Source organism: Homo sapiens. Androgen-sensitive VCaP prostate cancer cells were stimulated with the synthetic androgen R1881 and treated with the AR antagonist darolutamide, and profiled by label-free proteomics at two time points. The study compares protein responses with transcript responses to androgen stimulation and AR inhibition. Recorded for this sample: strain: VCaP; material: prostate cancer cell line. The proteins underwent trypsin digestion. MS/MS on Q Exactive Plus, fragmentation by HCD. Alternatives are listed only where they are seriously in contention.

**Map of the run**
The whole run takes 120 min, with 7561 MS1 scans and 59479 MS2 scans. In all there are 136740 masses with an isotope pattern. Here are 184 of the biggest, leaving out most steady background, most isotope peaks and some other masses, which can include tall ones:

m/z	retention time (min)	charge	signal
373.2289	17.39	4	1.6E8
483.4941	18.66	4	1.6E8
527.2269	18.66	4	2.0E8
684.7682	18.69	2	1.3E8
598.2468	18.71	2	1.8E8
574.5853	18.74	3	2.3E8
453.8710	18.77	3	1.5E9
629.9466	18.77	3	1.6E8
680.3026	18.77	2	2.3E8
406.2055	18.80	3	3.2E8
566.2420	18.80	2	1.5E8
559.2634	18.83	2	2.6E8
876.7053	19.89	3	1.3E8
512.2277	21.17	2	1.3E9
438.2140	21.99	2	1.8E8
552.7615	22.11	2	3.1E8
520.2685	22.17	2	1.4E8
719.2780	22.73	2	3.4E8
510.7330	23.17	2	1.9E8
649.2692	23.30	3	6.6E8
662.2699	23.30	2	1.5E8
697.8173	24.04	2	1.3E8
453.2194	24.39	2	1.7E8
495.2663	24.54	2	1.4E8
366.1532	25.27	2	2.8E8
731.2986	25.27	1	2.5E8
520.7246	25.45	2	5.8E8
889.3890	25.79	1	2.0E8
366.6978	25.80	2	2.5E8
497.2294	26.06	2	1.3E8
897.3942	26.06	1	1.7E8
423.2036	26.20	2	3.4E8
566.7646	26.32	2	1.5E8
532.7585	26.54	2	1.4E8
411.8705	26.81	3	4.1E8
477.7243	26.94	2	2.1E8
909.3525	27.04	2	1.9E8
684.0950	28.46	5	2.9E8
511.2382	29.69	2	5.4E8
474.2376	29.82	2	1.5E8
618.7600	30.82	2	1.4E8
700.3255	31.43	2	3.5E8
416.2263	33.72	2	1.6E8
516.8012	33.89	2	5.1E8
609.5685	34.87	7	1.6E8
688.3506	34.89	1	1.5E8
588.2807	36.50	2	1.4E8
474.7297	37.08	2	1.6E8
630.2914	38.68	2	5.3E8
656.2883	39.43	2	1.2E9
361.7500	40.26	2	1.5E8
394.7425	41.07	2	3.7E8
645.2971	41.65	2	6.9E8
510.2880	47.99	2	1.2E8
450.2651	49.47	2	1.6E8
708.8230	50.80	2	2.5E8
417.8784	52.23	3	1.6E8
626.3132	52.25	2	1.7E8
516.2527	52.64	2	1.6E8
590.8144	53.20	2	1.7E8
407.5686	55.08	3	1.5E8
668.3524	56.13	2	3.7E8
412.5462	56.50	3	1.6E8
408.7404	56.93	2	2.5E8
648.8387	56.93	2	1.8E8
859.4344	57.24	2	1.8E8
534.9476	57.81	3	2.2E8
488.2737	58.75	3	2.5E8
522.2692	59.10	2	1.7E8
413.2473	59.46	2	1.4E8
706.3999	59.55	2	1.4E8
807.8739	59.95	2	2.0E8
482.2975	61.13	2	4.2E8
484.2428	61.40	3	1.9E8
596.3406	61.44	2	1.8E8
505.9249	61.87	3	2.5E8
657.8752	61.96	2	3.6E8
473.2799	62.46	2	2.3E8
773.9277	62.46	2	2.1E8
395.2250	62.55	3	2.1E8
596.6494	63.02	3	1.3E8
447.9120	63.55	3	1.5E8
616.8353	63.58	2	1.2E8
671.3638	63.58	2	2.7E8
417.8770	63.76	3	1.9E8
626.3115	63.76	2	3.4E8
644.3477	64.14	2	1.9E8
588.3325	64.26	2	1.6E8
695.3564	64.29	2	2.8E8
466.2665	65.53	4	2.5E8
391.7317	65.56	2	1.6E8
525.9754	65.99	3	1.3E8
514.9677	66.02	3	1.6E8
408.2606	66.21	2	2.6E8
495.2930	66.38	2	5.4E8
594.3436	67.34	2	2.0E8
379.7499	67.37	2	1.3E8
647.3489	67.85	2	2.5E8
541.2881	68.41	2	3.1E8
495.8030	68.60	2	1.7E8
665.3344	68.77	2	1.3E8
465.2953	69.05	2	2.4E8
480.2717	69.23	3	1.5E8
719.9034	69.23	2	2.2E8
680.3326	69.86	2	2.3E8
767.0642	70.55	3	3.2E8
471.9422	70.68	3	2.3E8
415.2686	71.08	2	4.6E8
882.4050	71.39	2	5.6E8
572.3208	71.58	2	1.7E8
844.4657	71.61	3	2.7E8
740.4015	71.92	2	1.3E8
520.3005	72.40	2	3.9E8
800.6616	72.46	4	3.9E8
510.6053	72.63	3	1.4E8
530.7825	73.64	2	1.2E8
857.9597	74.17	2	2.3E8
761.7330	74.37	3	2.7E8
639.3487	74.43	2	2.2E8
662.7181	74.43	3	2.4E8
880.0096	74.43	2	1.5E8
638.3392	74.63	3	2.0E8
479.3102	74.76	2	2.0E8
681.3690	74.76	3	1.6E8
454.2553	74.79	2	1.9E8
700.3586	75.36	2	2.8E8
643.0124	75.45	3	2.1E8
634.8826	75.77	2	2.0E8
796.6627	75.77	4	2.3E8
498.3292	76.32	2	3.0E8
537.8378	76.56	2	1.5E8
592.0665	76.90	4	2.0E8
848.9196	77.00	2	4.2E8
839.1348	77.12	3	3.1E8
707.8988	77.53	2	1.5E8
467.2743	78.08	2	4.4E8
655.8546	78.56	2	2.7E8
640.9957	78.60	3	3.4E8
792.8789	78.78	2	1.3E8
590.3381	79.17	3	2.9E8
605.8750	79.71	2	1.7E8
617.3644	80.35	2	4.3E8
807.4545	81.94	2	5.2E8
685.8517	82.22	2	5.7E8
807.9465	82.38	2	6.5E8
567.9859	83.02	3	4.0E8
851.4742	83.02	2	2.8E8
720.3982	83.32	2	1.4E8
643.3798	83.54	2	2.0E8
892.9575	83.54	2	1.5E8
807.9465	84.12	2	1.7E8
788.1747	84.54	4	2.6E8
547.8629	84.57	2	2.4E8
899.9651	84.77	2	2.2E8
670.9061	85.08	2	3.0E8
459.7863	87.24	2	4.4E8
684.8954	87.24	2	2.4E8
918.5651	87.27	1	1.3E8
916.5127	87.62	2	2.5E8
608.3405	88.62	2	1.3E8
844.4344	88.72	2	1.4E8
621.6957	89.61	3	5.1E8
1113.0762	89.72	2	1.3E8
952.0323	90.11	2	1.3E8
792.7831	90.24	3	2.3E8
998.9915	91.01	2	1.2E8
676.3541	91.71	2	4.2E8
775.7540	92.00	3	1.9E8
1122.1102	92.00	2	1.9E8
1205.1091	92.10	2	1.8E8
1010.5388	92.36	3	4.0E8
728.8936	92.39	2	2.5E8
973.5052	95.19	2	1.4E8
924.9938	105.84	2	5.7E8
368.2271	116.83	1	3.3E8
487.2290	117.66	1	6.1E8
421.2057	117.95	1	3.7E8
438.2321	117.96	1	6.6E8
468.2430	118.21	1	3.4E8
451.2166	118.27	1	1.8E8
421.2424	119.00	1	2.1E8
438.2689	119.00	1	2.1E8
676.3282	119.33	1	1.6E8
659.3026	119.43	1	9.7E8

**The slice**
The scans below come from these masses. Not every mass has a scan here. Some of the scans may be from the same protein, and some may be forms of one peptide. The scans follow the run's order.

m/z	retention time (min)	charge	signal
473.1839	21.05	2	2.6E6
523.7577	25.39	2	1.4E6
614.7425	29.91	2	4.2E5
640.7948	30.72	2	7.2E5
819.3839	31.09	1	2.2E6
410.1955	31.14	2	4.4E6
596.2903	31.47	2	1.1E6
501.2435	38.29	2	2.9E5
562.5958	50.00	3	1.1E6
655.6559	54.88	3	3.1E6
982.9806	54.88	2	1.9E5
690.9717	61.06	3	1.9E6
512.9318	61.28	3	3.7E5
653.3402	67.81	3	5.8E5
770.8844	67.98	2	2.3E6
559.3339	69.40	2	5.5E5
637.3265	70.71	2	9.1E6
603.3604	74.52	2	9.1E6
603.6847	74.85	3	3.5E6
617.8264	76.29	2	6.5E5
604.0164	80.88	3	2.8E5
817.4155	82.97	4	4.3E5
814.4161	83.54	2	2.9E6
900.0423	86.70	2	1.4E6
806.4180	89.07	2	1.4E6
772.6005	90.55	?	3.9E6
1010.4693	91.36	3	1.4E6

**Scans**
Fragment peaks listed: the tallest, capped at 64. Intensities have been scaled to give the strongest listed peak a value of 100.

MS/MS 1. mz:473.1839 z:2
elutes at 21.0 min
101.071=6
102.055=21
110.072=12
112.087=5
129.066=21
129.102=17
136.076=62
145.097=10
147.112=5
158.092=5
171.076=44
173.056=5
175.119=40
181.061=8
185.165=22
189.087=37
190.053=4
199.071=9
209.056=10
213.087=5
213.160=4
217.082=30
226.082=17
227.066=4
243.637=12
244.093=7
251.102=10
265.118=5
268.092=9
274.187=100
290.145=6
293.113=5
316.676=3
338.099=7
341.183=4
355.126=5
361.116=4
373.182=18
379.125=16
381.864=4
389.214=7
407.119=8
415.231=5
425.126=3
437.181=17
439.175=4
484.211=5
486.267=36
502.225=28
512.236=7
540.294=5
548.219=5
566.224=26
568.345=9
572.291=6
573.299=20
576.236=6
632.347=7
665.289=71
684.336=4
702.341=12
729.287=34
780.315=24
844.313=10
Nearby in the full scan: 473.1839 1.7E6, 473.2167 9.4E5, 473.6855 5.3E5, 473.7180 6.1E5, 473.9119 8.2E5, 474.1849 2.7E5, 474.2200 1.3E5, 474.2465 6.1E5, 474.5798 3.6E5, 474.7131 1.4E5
Peptide: TDYEM[Oxidation]DR
ID confidence: 0.99
Source protein: Iron-sulfur cluster co-chaperone protein HscB (HSCB, Q8IWL3)
What each peak is: 665.289 -> y5-CH4SO, 136.076 -> imm Y, 175.119 -> y1, 189.087 -> a2, 729.287 -> y5, 217.082 -> b2, 502.225 -> y4-CH4SO, 566.224 -> y4, 780.315 -> y6-CH4SO, 102.055 -> imm E, 373.182 -> y3-CH4SO, 437.181 -> y3, 844.313 -> y6, 199.071 -> b2-H2O, 290.145 -> y2, 158.092 -> y1-NH3, 112.087 -> imm R-NH3
Probable second peptide in the scan: ENESPDVR, 2+, precursor 473.22. Ions: 244.093 -> b2, 274.187 -> y2, 389.214 -> y3, 486.267 -> y4, 573.299 -> y5, 702.341 -> y6

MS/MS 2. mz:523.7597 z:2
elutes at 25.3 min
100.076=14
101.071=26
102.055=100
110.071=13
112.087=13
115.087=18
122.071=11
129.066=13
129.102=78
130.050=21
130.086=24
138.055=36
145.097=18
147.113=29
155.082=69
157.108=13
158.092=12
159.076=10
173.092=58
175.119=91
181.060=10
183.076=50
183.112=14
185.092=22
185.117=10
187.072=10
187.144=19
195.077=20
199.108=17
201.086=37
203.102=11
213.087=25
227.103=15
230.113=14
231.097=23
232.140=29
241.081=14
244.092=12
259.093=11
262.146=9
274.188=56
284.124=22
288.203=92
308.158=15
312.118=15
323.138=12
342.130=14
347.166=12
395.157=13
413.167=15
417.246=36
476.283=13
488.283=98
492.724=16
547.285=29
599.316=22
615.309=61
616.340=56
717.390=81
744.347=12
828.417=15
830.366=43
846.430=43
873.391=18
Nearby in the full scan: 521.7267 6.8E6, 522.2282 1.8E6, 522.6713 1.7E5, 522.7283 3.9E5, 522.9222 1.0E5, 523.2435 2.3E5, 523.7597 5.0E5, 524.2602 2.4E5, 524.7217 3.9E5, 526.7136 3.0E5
Peptide: EAETQAEIR
ID confidence: 0.99
Source protein: Ecotropic viral integration site 5 protein homolog (EVI5, O60447)
What each peak is: 102.055 -> a1, 488.283 -> y4, 288.203 -> y2, 175.119 -> y1, 717.390 -> y6, 173.092 -> a2, 616.340 -> y5, 183.076 -> b2-H2O, 846.430 -> y7, 201.086 -> b2, 417.246 -> y3, 101.071 -> imm Q, 213.087 -> int ET-H2O, 231.097 -> int ET, 599.316 -> y5-NH3, 413.167 -> b4-H2O, 828.417 -> y7-H2O, 312.118 -> b3-H2O, 230.113 -> int TQ, 112.087 -> imm R-NH3, 157.108 -> y1-H2O, 158.092 -> y1-NH3, 203.102 -> int ET-CO

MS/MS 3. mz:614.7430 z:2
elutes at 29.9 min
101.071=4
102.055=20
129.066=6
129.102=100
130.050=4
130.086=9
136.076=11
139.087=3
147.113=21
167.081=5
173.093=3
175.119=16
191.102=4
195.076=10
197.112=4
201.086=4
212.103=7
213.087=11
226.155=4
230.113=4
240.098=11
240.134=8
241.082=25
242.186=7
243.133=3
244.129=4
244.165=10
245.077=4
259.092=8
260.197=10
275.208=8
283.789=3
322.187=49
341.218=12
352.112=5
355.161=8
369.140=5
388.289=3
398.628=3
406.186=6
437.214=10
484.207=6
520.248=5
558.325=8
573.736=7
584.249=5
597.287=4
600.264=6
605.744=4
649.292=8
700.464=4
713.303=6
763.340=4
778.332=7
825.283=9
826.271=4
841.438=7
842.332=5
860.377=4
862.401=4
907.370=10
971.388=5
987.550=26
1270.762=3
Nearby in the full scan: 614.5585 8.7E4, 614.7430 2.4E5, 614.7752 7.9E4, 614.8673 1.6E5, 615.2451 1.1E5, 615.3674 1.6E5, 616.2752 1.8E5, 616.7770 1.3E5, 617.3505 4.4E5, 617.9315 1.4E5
Peptide: QEEEEM[Oxidation]DFR
ID confidence: 0.99
Source protein: RAC-alpha serine/threonine-protein kinase (AKT1, P31749)
What each peak is: 322.187 -> y2, 241.082 -> b2-NH3, 102.055 -> imm E, 175.119 -> y1, 240.098 -> b2-H2O, 437.214 -> y3, 649.292 -> y5-CH4SO, 778.332 -> y6-CH4SO, 584.249 -> y4, 520.248 -> y4-CH4SO, 842.332 -> y6, 369.140 -> b3-H2O, 101.071 -> a1, 230.113 -> a2

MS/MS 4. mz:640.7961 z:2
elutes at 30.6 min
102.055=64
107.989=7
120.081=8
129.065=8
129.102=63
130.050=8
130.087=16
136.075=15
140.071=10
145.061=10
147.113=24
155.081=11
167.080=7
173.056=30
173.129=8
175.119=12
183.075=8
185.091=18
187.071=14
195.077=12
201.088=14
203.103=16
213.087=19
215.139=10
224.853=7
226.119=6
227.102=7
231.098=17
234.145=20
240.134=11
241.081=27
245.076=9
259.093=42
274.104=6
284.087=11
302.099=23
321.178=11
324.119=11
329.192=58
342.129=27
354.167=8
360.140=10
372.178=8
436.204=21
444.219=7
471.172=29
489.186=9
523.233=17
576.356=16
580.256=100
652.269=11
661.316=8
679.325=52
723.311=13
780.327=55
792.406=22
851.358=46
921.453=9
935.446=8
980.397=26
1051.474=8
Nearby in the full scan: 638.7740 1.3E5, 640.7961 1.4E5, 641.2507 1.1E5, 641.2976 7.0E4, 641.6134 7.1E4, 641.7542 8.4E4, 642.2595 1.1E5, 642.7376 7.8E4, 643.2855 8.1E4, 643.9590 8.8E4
Peptide: ETEELVGSN[Deamidated]SSK
ID confidence: 0.98
Source protein: Serine/threonine-protein phosphatase 4 regulatory subunit 2 (PPP4R2, Q9NY27)
What each peak is: 580.256 -> y6, 102.055 -> a1, 129.102 -> y1-H2O, 679.325 -> y7, 259.093 -> int EE, 471.172 -> b4-H2O, 241.081 -> int EE-H2O, 342.129 -> b3-H2O, 147.113 -> y1, 792.406 -> y8, 436.204 -> y4, 234.145 -> y2, 213.087 -> b2-H2O, 523.233 -> y5, 231.098 -> b2, 130.087 -> y1-NH3, 203.103 -> a2, 321.178 -> y3, 360.140 -> b3, 145.061 -> int GS, 489.186 -> b4, 921.453 -> y9, 661.316 -> y7-H2O, 354.167 -> int EEL-H2O, 372.178 -> int EEL

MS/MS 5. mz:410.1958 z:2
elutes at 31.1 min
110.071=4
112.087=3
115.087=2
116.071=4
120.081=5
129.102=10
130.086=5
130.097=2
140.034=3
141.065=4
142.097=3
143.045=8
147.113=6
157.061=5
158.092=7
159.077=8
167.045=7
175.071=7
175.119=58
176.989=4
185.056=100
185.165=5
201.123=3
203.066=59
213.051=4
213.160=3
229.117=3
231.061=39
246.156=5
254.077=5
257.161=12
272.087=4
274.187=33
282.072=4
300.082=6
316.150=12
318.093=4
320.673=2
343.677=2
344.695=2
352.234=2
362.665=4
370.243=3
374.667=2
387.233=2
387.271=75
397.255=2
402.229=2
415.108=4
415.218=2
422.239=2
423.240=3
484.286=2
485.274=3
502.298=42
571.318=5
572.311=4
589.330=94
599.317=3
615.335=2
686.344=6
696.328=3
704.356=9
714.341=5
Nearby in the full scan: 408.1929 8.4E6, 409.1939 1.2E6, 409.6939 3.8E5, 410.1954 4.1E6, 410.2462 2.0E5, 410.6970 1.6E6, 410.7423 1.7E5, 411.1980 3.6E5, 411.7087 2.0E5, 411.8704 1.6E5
Peptide: DDSDLVR
ID confidence: 0.99
Source protein: Sister chromatid cohesion protein PDS5 homolog B (PDS5B, Q9NTI5)
What each peak is: 589.330 -> y5, 387.271 -> y3, 203.066 -> a2, 175.119 -> y1, 502.298 -> y4, 231.061 -> b2, 274.187 -> y2, 257.161 -> y2-NH3, 316.150 -> int SDL, 704.356 -> y6, 158.092 -> y1-NH3, 300.082 -> b3-H2O, 686.344 -> y6-H2O, 571.318 -> y5-H2O, 185.165 -> int LV-CO, 415.108 -> b4-H2O, 318.093 -> b3, 213.051 -> b2-H2O, 229.117 -> int DL, 213.160 -> int LV, 112.087 -> imm R-NH3, 370.243 -> y3-NH3, 201.123 -> int DL-CO, 485.274 -> y4-NH3, 415.218 -> int SDLV, 484.286 -> y4-H2O, 343.677 -> y6-H2O 2+

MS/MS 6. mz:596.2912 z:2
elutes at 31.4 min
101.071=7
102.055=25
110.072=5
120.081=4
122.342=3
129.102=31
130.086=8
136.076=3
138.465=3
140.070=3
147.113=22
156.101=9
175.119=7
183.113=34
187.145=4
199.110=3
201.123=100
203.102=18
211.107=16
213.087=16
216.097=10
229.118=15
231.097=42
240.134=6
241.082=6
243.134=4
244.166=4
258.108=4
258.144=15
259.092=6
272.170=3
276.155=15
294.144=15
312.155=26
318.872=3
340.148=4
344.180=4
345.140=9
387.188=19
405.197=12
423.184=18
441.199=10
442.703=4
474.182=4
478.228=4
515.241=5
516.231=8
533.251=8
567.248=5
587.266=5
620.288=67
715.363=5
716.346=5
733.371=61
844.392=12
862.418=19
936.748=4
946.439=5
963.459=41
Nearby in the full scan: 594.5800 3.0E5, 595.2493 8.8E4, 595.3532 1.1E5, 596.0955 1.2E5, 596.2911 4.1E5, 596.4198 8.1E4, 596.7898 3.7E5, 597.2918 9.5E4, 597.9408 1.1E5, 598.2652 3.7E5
Peptide: EVTELSQEEK
ID confidence: 0.99
Source protein: Transcription factor E2F3 (E2F3, O00716)
What each peak is: 201.123 -> a2, 620.288 -> y5, 733.371 -> y6, 231.097 -> int TE, 963.459 -> y8, 129.102 -> y1-H2O, 312.155 -> b3-H2O, 102.055 -> a1, 147.113 -> y1, 862.418 -> y7, 387.188 -> y3-H2O, 203.102 -> int TE-CO, 211.107 -> b2-H2O, 213.087 -> int TE-H2O, 229.118 -> b2, 258.144 -> y2-H2O, 276.155 -> y2, 405.197 -> y3, 441.199 -> b4-H2O, 216.097 -> int SQ, 345.140 -> int SQE, 130.086 -> y1-NH3, 533.251 -> y4, 516.231 -> y4-NH3, 101.071 -> imm Q, 259.092 -> int EE, 241.082 -> int EE-H2O, 716.346 -> y6-NH3, 715.363 -> y6-H2O, 515.241 -> y4-H2O, 946.439 -> y8-NH3, 474.182 -> int SQEE, 344.180 -> int TEL, 243.134 -> int EL, 258.108 -> int QE

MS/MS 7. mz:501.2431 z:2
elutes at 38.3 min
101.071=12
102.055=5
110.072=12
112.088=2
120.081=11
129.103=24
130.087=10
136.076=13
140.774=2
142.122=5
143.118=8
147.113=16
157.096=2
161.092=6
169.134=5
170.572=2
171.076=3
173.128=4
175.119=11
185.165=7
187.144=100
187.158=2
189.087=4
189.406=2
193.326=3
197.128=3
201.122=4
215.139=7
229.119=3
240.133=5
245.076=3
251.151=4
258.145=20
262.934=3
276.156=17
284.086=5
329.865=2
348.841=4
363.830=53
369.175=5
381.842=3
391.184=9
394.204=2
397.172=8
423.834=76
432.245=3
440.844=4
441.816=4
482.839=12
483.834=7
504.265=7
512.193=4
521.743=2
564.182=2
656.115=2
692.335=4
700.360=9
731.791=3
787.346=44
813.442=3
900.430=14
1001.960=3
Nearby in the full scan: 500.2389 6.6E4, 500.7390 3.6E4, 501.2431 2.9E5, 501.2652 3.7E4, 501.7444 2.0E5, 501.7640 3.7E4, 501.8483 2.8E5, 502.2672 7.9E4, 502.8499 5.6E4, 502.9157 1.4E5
Peptide: TIC[Carbamidomethyl]HVDEK
ID confidence: 0.90
Source protein: Nebulin (NEB, P20929)
What each peak is: 187.144 -> a2, 787.346 -> y6, 129.103 -> y1-H2O, 258.145 -> y2-H2O, 276.156 -> y2, 147.113 -> y1, 900.430 -> y7, 110.072 -> imm H, 130.087 -> y1-NH3, 391.184 -> y3, 215.139 -> b2, 102.055 -> imm E, 512.193 -> int C[Carbamidomethyl]HVD, 197.128 -> b2-H2O, 245.076 -> int DE

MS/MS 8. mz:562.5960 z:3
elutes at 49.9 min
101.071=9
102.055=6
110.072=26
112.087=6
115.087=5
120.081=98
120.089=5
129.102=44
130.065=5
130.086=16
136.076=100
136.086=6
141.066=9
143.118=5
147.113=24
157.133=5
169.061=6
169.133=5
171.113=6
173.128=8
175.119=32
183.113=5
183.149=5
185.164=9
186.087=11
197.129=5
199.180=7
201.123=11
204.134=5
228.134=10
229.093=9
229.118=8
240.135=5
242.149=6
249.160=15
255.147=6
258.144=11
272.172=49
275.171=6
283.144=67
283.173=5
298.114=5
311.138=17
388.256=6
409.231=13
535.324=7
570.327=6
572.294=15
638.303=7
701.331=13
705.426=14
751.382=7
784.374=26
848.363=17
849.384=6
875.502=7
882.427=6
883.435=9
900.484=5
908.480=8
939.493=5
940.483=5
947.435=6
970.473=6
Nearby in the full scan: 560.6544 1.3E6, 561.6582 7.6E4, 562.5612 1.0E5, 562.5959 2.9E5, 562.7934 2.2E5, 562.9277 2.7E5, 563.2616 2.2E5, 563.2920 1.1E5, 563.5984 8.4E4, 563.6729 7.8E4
Peptide: FYLNNSVM[Oxidation]EYHPR
ID confidence: 0.99
Source protein: Cyclin-H (CCNH, P51946)
What each peak is: 136.076 -> imm Y, 120.081 -> imm F, 283.144 -> a2, 272.172 -> y2, 175.119 -> y1, 110.072 -> imm H, 784.374 -> y6-CH4SO, 311.138 -> b2, 848.363 -> y6, 572.294 -> y4, 701.331 -> y5, 409.231 -> y3, 228.134 -> int LN, 883.435 -> y7-CH4SO, 229.093 -> int NN, 255.147 -> y2-NH3, 102.055 -> imm E, 970.473 -> y8-CH4SO, 947.435 -> y7, 112.087 -> imm R-NH3

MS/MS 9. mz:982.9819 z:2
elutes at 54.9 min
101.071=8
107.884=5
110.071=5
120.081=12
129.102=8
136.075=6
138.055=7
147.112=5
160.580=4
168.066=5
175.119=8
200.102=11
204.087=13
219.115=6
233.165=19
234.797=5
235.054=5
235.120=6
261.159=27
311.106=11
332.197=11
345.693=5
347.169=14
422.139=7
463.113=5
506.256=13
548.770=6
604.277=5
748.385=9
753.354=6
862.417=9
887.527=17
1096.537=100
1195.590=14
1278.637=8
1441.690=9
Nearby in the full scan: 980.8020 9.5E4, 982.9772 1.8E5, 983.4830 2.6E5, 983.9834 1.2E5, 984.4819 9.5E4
Peptide: IFAQYM[Oxidation]VPHNLETTER
ID confidence: 0.99
Source protein: Sister chromatid cohesion protein PDS5 homolog B (PDS5B, Q9NTI5)
What each peak is: 1096.537 -> y9, 261.159 -> b2, 233.165 -> a2, 1195.590 -> y10, 347.169 -> int FAQ, 506.256 -> y4, 120.081 -> imm F, 200.102 -> int AQ, 332.197 -> b3, 311.106 -> int YM[Oxidation], 1441.690 -> b12-H2O, 862.417 -> y7, 748.385 -> y6, 175.119 -> y1, 101.071 -> imm Q, 1278.637 -> y11-CH4SO, 136.075 -> imm Y, 753.354 -> y12 2+, 548.770 -> y9 2+, 235.120 -> int PH, 110.071 -> imm H

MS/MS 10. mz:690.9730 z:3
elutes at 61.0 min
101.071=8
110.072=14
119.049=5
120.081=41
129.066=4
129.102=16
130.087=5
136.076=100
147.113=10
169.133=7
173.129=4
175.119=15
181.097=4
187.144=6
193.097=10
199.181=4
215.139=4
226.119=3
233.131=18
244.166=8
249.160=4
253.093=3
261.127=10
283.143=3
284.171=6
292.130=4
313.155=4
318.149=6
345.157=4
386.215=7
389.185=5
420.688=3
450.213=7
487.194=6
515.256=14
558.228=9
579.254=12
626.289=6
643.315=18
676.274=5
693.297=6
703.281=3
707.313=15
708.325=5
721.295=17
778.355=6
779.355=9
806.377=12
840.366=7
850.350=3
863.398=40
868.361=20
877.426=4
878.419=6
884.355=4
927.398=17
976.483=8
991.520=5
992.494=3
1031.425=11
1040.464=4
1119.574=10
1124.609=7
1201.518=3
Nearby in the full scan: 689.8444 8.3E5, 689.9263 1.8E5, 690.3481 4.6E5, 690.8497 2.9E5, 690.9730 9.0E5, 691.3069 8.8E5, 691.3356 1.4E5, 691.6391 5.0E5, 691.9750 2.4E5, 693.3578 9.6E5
Peptide: FSHDAYFYLGYQEQM[Oxidation]R
ID confidence: 0.99
Source protein: Tetratricopeptide repeat protein 38 (TTC38, Q5R3I4)
What each peak is: 136.076 -> imm Y, 120.081 -> imm F, 863.398 -> y7-CH4SO, 868.361 -> b7, 643.315 -> y5-CH4SO, 721.295 -> b6, 927.398 -> y7, 707.313 -> y5, 175.119 -> y1, 110.072 -> imm H, 515.256 -> y4-CH4SO, 579.254 -> y4, 806.377 -> y6-CH4SO, 1031.425 -> b8, 558.228 -> b5, 101.071 -> imm Q, 976.483 -> y8-CH4SO, 386.215 -> y3-CH4SO, 840.366 -> a7, 450.213 -> y3, 487.194 -> b4, 693.297 -> a6, 345.157 -> y5-H2O 2+, 292.130 -> int YQ, 850.350 -> b7-H2O, 703.281 -> b6-H2O, 253.093 -> int HD

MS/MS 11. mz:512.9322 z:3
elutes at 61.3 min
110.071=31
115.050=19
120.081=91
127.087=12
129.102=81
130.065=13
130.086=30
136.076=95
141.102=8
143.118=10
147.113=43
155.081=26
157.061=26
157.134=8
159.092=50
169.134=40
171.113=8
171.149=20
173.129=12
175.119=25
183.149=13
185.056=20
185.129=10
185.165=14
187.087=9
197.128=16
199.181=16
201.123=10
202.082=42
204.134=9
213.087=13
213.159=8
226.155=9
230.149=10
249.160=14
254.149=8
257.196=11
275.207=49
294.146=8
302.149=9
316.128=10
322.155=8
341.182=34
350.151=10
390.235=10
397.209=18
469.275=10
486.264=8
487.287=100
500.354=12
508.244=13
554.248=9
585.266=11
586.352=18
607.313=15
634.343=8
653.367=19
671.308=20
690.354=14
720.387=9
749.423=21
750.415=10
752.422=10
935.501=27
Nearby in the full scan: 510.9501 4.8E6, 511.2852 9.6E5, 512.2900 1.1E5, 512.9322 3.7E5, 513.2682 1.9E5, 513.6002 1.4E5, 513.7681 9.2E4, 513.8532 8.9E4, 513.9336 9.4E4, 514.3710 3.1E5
Peptide: SNFGPVWYVPDKK
ID confidence: 0.99
Source protein: Protein Shroom2 (SHROOM2, Q13796)
What each peak is: 487.287 -> y4, 136.076 -> imm Y, 120.081 -> imm F, 129.102 -> y1-H2O, 159.092 -> imm W, 275.207 -> y2, 147.113 -> y1, 202.082 -> b2, 169.134 -> int PV-CO, 341.182 -> int PDK, 130.086 -> y1-NH3, 935.501 -> y7, 155.081 -> int GP, 749.423 -> y6, 185.056 -> b2-NH3, 586.352 -> y5, 197.128 -> int PV, 213.087 -> int PD, 127.087 -> int GP-CO, 257.196 -> y2-H2O, 585.266 -> b6-NH3, 350.151 -> int WY, 469.275 -> y4-H2O, 390.235 -> y3, 302.149 -> int FGP, 254.149 -> int GPV, 322.155 -> int WY-CO

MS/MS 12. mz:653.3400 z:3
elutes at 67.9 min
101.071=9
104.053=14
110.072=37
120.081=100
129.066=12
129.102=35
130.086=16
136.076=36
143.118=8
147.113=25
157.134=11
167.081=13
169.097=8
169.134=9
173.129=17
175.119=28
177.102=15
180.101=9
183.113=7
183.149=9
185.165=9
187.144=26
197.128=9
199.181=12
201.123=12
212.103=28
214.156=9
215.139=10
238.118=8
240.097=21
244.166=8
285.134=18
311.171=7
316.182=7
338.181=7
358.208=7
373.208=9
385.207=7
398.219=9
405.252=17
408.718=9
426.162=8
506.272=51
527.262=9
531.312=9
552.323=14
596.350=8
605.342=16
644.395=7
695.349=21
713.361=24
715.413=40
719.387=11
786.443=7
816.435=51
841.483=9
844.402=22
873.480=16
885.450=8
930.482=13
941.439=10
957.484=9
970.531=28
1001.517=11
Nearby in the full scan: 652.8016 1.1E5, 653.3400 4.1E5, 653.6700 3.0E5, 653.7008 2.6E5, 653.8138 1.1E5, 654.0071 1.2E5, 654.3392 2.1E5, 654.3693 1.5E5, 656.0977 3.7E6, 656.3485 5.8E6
Peptide: FHLESVMIANPNVPAYR
ID confidence: 0.90
Source protein: 2-(3-amino-3-carboxypropyl)histidine synthase subunit 1 (DPH1, Q9BZG8)
What each peak is: 120.081 -> imm F, 816.435 -> y7, 506.272 -> y4, 110.072 -> imm H, 136.076 -> imm Y, 175.119 -> y1, 212.103 -> int NP, 713.361 -> b6, 844.402 -> b7, 695.349 -> b6-H2O, 285.134 -> b2, 605.342 -> y5, 104.053 -> imm M, 930.482 -> y8, 1001.517 -> y9, 719.387 -> y6, 408.718 -> y7 2+, 197.128 -> int VP, 527.262 -> b4, 398.219 -> b3, 957.484 -> b8, 169.134 -> int VP-CO, 169.097 -> int PA, 338.181 -> y2, 311.171 -> int PNV
Probable second peptide in the scan: LSHVPPPLFPSAPATLASR, 3+, precursor 653.37. Ions: 201.123 -> b2, 715.413 -> y7, 786.443 -> y8, 873.480 -> y9, 970.531 -> y10

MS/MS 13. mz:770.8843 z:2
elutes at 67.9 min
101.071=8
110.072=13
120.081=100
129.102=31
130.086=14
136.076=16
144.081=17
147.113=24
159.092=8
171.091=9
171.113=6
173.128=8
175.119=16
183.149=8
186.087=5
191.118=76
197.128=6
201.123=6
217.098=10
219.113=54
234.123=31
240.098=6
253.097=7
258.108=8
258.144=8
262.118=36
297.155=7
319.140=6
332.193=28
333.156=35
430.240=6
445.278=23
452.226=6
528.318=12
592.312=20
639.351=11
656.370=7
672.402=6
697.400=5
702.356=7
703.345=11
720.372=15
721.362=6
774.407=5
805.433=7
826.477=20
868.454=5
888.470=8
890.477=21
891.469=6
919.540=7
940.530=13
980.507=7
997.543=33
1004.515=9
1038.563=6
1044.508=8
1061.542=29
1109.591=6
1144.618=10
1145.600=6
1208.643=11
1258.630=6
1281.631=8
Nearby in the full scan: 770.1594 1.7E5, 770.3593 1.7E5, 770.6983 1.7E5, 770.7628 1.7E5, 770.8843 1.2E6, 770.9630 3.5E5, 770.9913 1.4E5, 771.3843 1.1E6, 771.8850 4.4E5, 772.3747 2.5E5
Peptide: AFNFGNGLQM[Oxidation]LGQK
ID confidence: 0.90
Source protein: Fatty acid CoA ligase Acsl3 (ACSL3, O95573)
What each peak is: 120.081 -> imm F, 191.118 -> a2, 219.113 -> b2, 262.118 -> int FN, 333.156 -> b3, 997.543 -> y10-CH4SO, 129.102 -> y1-H2O, 234.123 -> int FN-CO, 1061.542 -> y10, 332.193 -> y3, 147.113 -> y1, 445.278 -> y4, 890.477 -> y8, 592.312 -> y5, 826.477 -> y8-CH4SO, 720.372 -> y6, 130.086 -> y1-NH3, 528.318 -> y5-CH4SO, 703.345 -> y6-NH3, 1144.618 -> y11-CH4SO, 1004.515 -> y9, 1044.508 -> y10-NH3, 101.071 -> imm Q, 258.144 -> y2-NH3, 656.370 -> y6-CH4SO, 319.140 -> int NFG, 171.113 -> int GL, 186.087 -> int GQ

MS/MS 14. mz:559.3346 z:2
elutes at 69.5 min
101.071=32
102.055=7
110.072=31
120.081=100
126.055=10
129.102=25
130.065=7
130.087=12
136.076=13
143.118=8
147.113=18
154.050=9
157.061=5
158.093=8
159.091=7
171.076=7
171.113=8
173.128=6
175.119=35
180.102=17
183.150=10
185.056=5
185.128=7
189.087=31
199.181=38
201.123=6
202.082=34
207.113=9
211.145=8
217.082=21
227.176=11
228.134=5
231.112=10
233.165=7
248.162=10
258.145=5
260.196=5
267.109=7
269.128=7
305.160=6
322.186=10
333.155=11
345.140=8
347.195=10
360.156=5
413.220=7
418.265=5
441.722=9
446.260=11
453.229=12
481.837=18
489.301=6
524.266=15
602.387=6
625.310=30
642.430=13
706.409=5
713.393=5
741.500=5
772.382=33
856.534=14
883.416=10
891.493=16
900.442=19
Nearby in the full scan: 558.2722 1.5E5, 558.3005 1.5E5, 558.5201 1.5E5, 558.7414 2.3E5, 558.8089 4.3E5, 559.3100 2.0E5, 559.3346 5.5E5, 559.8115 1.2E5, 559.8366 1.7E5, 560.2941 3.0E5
Peptide: LLNAFIVAEK
ID confidence: 0.99
Source protein: Centromere protein L (CENPL, Q8N0S6)
What each peak is: 120.081 -> imm F, 199.181 -> a2, 129.102 -> y1-H2O, 147.113 -> y1, 891.493 -> y8, 130.087 -> y1-NH3, 333.155 -> int NAF, 227.176 -> b2, 446.260 -> y4, 347.195 -> y3, 102.055 -> imm E, 706.409 -> y6, 258.145 -> y2-H2O

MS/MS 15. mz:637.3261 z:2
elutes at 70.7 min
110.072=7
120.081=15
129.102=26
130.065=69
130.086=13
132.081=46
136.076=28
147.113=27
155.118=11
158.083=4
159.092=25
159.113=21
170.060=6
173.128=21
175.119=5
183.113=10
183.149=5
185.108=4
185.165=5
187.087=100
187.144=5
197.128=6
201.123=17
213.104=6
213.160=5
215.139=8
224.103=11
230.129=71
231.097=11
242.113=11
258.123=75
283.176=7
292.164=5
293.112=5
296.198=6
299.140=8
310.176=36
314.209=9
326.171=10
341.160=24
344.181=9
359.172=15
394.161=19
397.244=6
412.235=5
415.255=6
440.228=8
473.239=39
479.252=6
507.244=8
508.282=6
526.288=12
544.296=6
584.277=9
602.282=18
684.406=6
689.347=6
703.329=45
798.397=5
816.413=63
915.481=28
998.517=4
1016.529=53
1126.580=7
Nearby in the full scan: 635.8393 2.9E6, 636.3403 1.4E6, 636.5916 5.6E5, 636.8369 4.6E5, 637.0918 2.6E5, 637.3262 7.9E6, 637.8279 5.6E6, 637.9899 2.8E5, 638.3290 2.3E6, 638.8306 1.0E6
Peptide: AWTVLTEYYK
ID confidence: 0.99
Source protein: Bifunctional 3'-phosphoadenosine 5'-phosphosulfate synthase 1 (PAPSS1, O43252)
What each peak is: 258.123 -> b2, 230.129 -> a2, 816.413 -> y6, 1016.529 -> y8, 703.329 -> y5, 473.239 -> y3, 310.176 -> y2, 915.481 -> y7, 136.076 -> imm Y, 147.113 -> y1, 129.102 -> y1-H2O, 159.092 -> imm W, 341.160 -> b3-H2O, 173.128 -> int TV-CO, 394.161 -> int TEY, 602.282 -> y4, 201.123 -> int TV, 359.172 -> b3, 130.086 -> y1-NH3, 231.097 -> int TE, 183.113 -> int TV-H2O, 326.171 -> int LTE-H2O, 344.181 -> int LTE, 584.277 -> y4-H2O, 314.209 -> int TVL, 440.228 -> b4-H2O, 507.244 -> int LTEY, 215.139 -> int LT, 197.128 -> int LT-H2O, 415.255 -> int TVLT, 296.198 -> int TVL-H2O, 798.397 -> y6-H2O, 293.112 -> int EY, 292.164 -> y2-H2O, 185.165 -> int VL-CO, 213.160 -> int VL, 187.144 -> int LT-CO, 998.517 -> y8-H2O

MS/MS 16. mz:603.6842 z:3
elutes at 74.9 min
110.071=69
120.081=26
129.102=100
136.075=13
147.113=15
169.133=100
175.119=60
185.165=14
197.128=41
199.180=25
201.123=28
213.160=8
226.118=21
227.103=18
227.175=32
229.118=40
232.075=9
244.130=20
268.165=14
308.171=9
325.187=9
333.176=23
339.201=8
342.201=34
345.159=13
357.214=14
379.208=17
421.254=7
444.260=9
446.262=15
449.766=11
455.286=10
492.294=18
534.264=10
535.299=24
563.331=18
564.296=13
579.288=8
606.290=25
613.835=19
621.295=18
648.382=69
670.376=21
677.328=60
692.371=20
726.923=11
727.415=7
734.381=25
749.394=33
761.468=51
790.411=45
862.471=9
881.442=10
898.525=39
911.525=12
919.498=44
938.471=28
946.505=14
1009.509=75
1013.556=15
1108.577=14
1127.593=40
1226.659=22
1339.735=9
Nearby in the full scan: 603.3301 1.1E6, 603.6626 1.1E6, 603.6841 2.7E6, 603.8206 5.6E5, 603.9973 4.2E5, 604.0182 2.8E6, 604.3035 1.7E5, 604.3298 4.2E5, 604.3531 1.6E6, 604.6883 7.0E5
Peptide: KDILLVNDHLLNFVR
ID confidence: 0.99
Source protein: Sister chromatid cohesion protein PDS5 homolog B (PDS5B, Q9NTI5)
What each peak is: 648.382 -> y5, 110.071 -> imm H, 175.119 -> y1, 761.468 -> y6, 1127.593 -> y9, 898.525 -> y7, 342.201 -> int DIL, 120.081 -> imm F, 535.299 -> y4, 1226.659 -> y10, 670.376 -> y11 2+, 226.118 -> b2-H2O, 244.130 -> b2, 613.835 -> y10 2+, 227.103 -> b2-NH3, 1013.556 -> y8, 357.214 -> b3, 564.296 -> y9 2+, 911.525 -> b8, 449.766 -> y7 2+, 726.923 -> y12 2+, 455.286 -> int DILL, 1339.735 -> y11, 339.201 -> b3-H2O, 421.254 -> y3
Probable second peptide in the scan: VAHALAEGLGVIAC[Carbamidomethyl]IGEK, 3+, precursor 603.33. Ions: 147.113 -> y1, 308.171 -> b3, 333.176 -> y3, 379.208 -> b4, 446.262 -> y4, 492.294 -> b5, 563.331 -> b6, 606.290 -> y5, 677.328 -> y6, 692.371 -> b7, 749.394 -> b8, 790.411 -> y7, 919.498 -> b10, 946.505 -> y9

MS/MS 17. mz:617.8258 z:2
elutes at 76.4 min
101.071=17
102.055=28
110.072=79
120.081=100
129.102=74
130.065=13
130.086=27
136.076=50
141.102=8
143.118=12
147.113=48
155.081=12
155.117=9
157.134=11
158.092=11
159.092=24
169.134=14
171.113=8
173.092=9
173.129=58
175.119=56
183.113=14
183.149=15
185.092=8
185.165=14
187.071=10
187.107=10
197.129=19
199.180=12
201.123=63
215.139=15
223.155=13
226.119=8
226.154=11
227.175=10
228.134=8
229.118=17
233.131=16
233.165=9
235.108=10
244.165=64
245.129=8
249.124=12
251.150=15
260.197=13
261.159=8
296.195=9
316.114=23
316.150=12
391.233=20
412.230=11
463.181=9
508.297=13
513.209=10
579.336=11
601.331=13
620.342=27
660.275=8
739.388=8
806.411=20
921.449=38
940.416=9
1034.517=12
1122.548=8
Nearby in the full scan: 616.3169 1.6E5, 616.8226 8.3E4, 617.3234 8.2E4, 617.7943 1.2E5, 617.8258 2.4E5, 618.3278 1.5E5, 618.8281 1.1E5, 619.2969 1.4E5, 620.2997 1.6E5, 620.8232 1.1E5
Peptide: LSIDWGTAFPK
ID confidence: 0.99
Source protein: 2-(3-amino-3-carboxypropyl)histidine synthase subunit 1 (DPH1, Q9BZG8)
What each peak is: 120.081 -> imm F, 129.102 -> y1-H2O, 244.165 -> y2, 201.123 -> b2, 173.129 -> a2, 147.113 -> y1, 921.449 -> y8, 620.342 -> y6, 130.086 -> y1-NH3, 159.092 -> imm W, 806.411 -> y7, 391.233 -> y3, 183.113 -> b2-H2O, 1034.517 -> y9, 316.150 -> int SID, 226.154 -> y2-H2O, 296.195 -> b3-H2O

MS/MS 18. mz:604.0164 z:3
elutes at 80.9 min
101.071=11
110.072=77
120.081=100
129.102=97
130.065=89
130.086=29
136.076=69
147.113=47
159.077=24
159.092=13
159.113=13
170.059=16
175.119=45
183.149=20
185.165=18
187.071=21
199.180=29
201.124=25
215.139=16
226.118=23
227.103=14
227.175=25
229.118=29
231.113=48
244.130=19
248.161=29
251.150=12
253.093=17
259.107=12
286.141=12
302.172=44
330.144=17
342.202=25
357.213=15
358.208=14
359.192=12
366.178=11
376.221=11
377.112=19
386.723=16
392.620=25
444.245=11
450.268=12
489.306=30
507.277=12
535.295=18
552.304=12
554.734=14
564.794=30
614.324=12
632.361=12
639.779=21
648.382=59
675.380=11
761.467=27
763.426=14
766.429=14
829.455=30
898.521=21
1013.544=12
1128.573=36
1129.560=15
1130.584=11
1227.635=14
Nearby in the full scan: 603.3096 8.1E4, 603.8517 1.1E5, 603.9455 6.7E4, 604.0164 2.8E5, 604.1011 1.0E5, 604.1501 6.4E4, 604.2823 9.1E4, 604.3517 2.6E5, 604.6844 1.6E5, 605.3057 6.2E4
Relative to scan 16, this peptide measures about 1.00 Da heavier. The peaks in common include scan 16's b2, b3, y1, y4, y5, y6, y7 and y8. Shifted by that mass, divided by the ion's charge: scan 16's y9 to 1128.573, y9 2+ to 564.794, y10 to 1227.635, y10 2+ to 614.324.
Peptide: KDILLVN[Deamidated]DHLLNFVR
ID confidence: 0.90
Source protein: Sister chromatid cohesion protein PDS5 homolog B (PDS5B, Q9NTI5)
What each peak is: 120.081 -> imm F, 110.072 -> imm H, 648.382 -> y5, 175.119 -> y1, 1128.573 -> y9, 564.794 -> y9 2+, 761.467 -> y6, 342.202 -> int DIL, 226.118 -> b2-H2O, 898.521 -> y7, 244.130 -> b2, 535.295 -> y4, 357.213 -> b3, 1227.635 -> y10, 227.103 -> b2-NH3, 507.277 -> y8 2+, 1013.544 -> y8, 614.324 -> y10 2+, 366.178 -> int DHL

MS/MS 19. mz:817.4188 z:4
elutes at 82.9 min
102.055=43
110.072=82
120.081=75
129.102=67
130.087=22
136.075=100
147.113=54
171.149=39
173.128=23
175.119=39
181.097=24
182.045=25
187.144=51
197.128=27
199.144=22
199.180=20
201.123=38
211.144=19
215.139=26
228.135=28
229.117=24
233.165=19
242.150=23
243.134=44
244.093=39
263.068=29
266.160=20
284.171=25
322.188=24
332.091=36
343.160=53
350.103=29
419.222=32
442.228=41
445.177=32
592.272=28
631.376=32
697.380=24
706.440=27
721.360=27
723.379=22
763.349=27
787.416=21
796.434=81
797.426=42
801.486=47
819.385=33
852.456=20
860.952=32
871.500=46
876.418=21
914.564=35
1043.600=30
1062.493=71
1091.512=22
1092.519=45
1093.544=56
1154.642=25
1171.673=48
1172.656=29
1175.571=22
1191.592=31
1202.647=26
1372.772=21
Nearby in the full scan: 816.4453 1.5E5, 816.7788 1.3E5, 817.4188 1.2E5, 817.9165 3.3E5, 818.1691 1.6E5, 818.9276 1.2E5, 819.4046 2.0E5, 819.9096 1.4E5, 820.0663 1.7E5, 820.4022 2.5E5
Peptide: YPM[Oxidation]ALGNLADLEELEPTPGRPDPLTLYHK
ID confidence: 0.90
Source protein: Menin (MEN1, O00255)
What each peak is: 136.075 -> imm Y, 110.072 -> imm H, 796.434 -> y14 2+, 1062.493 -> b10, 129.102 -> y1-H2O, 147.113 -> y1, 871.500 -> y7, 1092.519 -> b20 2+, 102.055 -> imm E, 860.952 -> y15 2+, 592.272 -> b5, 763.349 -> b7, 284.171 -> y2, 322.188 -> y5-H2O 2+, 697.380 -> y12 2+, 242.150 -> int ALG, 1175.571 -> b11, 130.087 -> y1-NH3, 876.418 -> b8, 787.416 -> y14-H2O 2+, 266.160 -> y2-H2O, 852.456 -> y15-NH3 2+

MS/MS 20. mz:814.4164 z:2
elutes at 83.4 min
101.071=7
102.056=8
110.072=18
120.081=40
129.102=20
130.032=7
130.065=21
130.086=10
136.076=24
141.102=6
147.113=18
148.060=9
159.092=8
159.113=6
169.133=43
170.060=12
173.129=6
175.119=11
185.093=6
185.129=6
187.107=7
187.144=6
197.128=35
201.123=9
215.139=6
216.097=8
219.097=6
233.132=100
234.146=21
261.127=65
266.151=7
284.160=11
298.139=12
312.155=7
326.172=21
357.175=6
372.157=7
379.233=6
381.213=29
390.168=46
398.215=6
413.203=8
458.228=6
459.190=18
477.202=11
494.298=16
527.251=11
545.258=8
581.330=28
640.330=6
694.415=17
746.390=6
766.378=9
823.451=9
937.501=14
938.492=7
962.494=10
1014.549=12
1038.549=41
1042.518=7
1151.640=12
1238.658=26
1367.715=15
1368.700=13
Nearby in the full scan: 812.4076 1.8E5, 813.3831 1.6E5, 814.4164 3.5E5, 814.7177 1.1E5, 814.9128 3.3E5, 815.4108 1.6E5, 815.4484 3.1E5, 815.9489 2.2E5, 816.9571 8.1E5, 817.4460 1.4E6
Peptide: M[Oxidation]LESITNELSLFSK
ID confidence: 0.99
Source protein: Enhancer of mRNA-decapping protein 3 (EDC3, Q96F86)
What each peak is: 233.132 -> a2, 261.127 -> b2, 390.168 -> b3, 1038.549 -> y9, 120.081 -> imm F, 197.128 -> b2-CH4SO, 381.213 -> y3, 581.330 -> y5, 1238.658 -> y11, 326.172 -> b3-CH4SO, 234.146 -> y2, 129.102 -> y1-H2O, 147.113 -> y1, 459.190 -> b4-H2O, 694.415 -> y6, 494.298 -> y4, 1367.715 -> y12, 937.501 -> y8, 1151.640 -> y10, 477.202 -> b4, 130.086 -> y1-NH3, 201.123 -> int SI, 823.451 -> y7, 413.203 -> b4-CH4SO, 102.056 -> imm E, 216.097 -> int TN, 372.157 -> b3-H2O, 357.175 -> int NEL, 215.139 -> int IT, 458.228 -> int ITNE, 173.129 -> int SI-CO, 187.144 -> int IT-CO

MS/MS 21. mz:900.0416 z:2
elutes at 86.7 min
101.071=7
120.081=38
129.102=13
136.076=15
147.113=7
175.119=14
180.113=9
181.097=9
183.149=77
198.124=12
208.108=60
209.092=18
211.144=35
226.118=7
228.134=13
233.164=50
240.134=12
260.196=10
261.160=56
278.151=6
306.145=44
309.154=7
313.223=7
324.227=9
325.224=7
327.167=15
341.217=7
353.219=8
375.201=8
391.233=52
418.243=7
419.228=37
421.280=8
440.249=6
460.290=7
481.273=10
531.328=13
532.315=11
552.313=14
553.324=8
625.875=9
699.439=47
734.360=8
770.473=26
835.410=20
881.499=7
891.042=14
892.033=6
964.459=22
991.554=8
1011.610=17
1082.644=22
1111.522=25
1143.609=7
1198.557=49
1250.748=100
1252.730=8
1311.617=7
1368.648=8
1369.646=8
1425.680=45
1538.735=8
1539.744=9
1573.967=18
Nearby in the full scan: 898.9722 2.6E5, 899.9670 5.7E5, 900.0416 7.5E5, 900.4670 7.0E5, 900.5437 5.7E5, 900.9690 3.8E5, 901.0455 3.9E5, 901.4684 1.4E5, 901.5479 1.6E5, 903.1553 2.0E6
Peptide: QPPLLPAALQAPTQILK
ID confidence: 0.99
Source protein: Leucine-rich repeat and WD repeat-containing protein 1 (LRWD1, Q9UFC0)
What each peak is: 1250.748 -> y12, 208.108 -> b2-H2O, 699.439 -> y6, 306.145 -> b3-NH3, 419.228 -> b4-NH3, 770.473 -> y7, 1082.644 -> y10, 209.092 -> b2-NH3, 1573.967 -> y15, 1011.610 -> y9, 327.167 -> int PTQ, 891.042 -> precursor-H2O 2+, 552.313 -> int PAALQA, 531.328 -> b5-H2O, 129.102 -> y1-H2O, 198.124 -> a2, 240.134 -> int PAA, 532.315 -> b5-NH3, 260.196 -> y2, 481.273 -> int PAALQ, 324.227 -> int PLL, 625.875 -> y12 2+, 353.219 -> int LPAA, 421.280 -> int PPLL, 147.113 -> y1, 418.243 -> b4-H2O, 101.071 -> a1, 226.118 -> b2, 881.499 -> y8-NH3, 309.154 -> int PTQ-H2O, 440.249 -> int PTQI

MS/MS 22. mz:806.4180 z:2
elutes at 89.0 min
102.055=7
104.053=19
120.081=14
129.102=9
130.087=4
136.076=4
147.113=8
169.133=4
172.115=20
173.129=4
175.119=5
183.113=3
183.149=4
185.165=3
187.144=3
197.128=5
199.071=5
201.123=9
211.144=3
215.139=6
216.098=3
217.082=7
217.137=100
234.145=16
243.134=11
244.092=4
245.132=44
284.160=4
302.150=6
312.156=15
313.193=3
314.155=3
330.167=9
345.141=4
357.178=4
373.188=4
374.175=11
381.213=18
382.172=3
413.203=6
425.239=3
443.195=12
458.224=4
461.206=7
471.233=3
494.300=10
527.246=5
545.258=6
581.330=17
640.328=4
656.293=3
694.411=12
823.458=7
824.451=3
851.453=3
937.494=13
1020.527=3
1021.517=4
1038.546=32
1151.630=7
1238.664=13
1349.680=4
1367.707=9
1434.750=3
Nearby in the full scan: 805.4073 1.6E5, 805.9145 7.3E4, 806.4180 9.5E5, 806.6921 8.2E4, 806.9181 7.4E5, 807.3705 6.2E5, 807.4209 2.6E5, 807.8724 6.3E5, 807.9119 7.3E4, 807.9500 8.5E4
Relative to scan 20, the neutral mass is about 16.00 Da lighter. The peaks in common include scan 20's y5, y6, y7, y8, y9, y10, y11 and y12. Moved by the same mass: that scan's b2 to 245.132, b3 to 374.175, b4 to 461.206.
Peptide: MLESITNELSLFSK
ID confidence: 0.99
Source protein: Enhancer of mRNA-decapping protein 3 (EDC3, Q96F86)
What each peak is: 217.137 -> a2, 245.132 -> b2, 1038.546 -> y9, 104.053 -> imm M, 381.213 -> y3, 581.330 -> y5, 234.145 -> y2, 312.156 -> int LES-H2O, 120.081 -> imm F, 937.494 -> y8, 1238.664 -> y11, 443.195 -> b4-H2O, 694.411 -> y6, 243.134 -> int LE, 374.175 -> b3, 494.300 -> y4, 1367.707 -> y12, 201.123 -> int SI, 129.102 -> y1-H2O, 330.167 -> int LES, 147.113 -> y1, 1151.630 -> y10, 217.082 -> int ES, 823.458 -> y7, 461.206 -> b4, 102.055 -> imm E, 215.139 -> int IT, 199.071 -> int ES-H2O, 197.128 -> int IT-H2O, 173.129 -> int SI-CO, 458.224 -> int ITNE, 357.178 -> int NEL, 345.141 -> int TNE, 244.092 -> int NE, 130.087 -> y1-NH3, 1021.517 -> y9-NH3, 216.098 -> int TN, 183.113 -> int SI-H2O, 187.144 -> int IT-CO, 1020.527 -> y9-H2O

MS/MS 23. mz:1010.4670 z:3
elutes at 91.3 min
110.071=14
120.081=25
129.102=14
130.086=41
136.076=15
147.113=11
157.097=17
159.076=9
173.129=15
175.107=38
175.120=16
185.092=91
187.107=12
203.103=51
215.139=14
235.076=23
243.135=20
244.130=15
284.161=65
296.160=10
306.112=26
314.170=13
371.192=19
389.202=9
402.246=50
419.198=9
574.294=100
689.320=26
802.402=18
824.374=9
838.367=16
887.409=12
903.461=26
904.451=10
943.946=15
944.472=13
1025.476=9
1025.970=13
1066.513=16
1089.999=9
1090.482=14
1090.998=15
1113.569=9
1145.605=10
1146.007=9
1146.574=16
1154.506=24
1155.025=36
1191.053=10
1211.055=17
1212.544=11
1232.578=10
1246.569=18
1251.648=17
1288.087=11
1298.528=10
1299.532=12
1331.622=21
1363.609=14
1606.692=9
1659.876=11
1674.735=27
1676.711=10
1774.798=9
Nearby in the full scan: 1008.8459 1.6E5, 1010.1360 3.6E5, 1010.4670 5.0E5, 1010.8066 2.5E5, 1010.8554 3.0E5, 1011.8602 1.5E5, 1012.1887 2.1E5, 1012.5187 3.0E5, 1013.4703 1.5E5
Peptide: TTVSM[Oxidation]ALEEYLVCHGIPCYTLDGDNIR
ID confidence: 0.90
Source protein: Bifunctional 3'-phosphoadenosine 5'-phosphosulfate synthase 1 (PAPSS1, O43252)
What each peak is: 574.294 -> y5, 185.092 -> b2-H2O, 284.161 -> b3-H2O, 203.103 -> b2, 402.246 -> y3, 175.107 -> a2, 903.461 -> y8, 689.320 -> y6, 306.112 -> int SM[Oxidation]A, 235.076 -> int SM[Oxidation], 243.135 -> int LE, 371.192 -> b4-H2O, 802.402 -> y7, 1066.513 -> y9, 175.120 -> y1, 1090.998 -> y19 2+, 136.076 -> imm Y, 215.139 -> int TL, 110.071 -> imm H, 314.170 -> int ALE, 187.107 -> int VS, 296.160 -> int ALE-H2O, 389.202 -> b4, 419.198 -> int SM[Oxidation]AL

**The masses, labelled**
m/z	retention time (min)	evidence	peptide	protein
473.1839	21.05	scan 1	TDYEM[Oxidation]DR	HSCB
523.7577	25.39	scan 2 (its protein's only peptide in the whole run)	EAETQAEIR	EVI5 (rests on one peptide)
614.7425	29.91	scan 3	QEEEEM[Oxidation]DFR	AKT1
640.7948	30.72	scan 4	ETEELVGSN[Deamidated]SSK	PPP4R2
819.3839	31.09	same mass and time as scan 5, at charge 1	DDSDLVR	PDS5B
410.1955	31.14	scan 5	DDSDLVR	PDS5B
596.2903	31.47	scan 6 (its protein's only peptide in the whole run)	EVTELSQEEK	E2F3 (rests on one peptide)
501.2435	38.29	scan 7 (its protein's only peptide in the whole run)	TIC[Carbamidomethyl]HVDEK	NEB (rests on one peptide)
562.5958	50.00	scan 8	FYLNNSVM[Oxidation]EYHPR	CCNH
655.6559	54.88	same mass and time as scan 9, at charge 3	IFAQYM[Oxidation]VPHNLETTER	PDS5B
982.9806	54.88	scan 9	IFAQYM[Oxidation]VPHNLETTER	PDS5B
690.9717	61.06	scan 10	FSHDAYFYLGYQEQM[Oxidation]R	TTC38
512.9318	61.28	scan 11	SNFGPVWYVPDKK	SHROOM2
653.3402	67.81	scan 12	FHLESVMIANPNVPAYR	DPH1
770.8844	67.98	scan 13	AFNFGNGLQM[Oxidation]LGQK	ACSL3
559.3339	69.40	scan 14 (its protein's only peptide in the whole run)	LLNAFIVAEK	CENPL (rests on one peptide)
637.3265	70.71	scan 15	AWTVLTEYYK	PAPSS1
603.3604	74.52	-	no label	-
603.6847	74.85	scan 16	KDILLVNDHLLNFVR	PDS5B
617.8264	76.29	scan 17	LSIDWGTAFPK	DPH1
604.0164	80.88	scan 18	KDILLVN[Deamidated]DHLLNFVR	PDS5B
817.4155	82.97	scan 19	YPM[Oxidation]ALGNLADLEELEPTPGRPDPLTLYHK	MEN1
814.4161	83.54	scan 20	M[Oxidation]LESITNELSLFSK	EDC3
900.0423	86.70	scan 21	QPPLLPAALQAPTQILK	LRWD1
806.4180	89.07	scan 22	MLESITNELSLFSK	EDC3
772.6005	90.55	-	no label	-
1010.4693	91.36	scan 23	TTVSM[Oxidation]ALEEYLVCHGIPCYTLDGDNIR	PAPSS1

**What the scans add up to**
- Scans 5, 9, 16 and 18: 3 peptides of Sister chromatid cohesion protein PDS5 homolog B (PDS5B, Q9NTI5). These scans cover residues 380-394, 458-473 and 1202-1208 of its 1447 residues.
- Scans 12 and 17: 2 peptides of 2-(3-amino-3-carboxypropyl)histidine synthase subunit 1 (DPH1, Q9BZG8). These scans cover residues 234-250 and 345-355 of its 438 residues.
- Scans 15 and 23: 2 peptides of Bifunctional 3'-phosphoadenosine 5'-phosphosulfate synthase 1 (PAPSS1, O43252). These scans cover residues 66-92 and 610-619 of its 624 residues.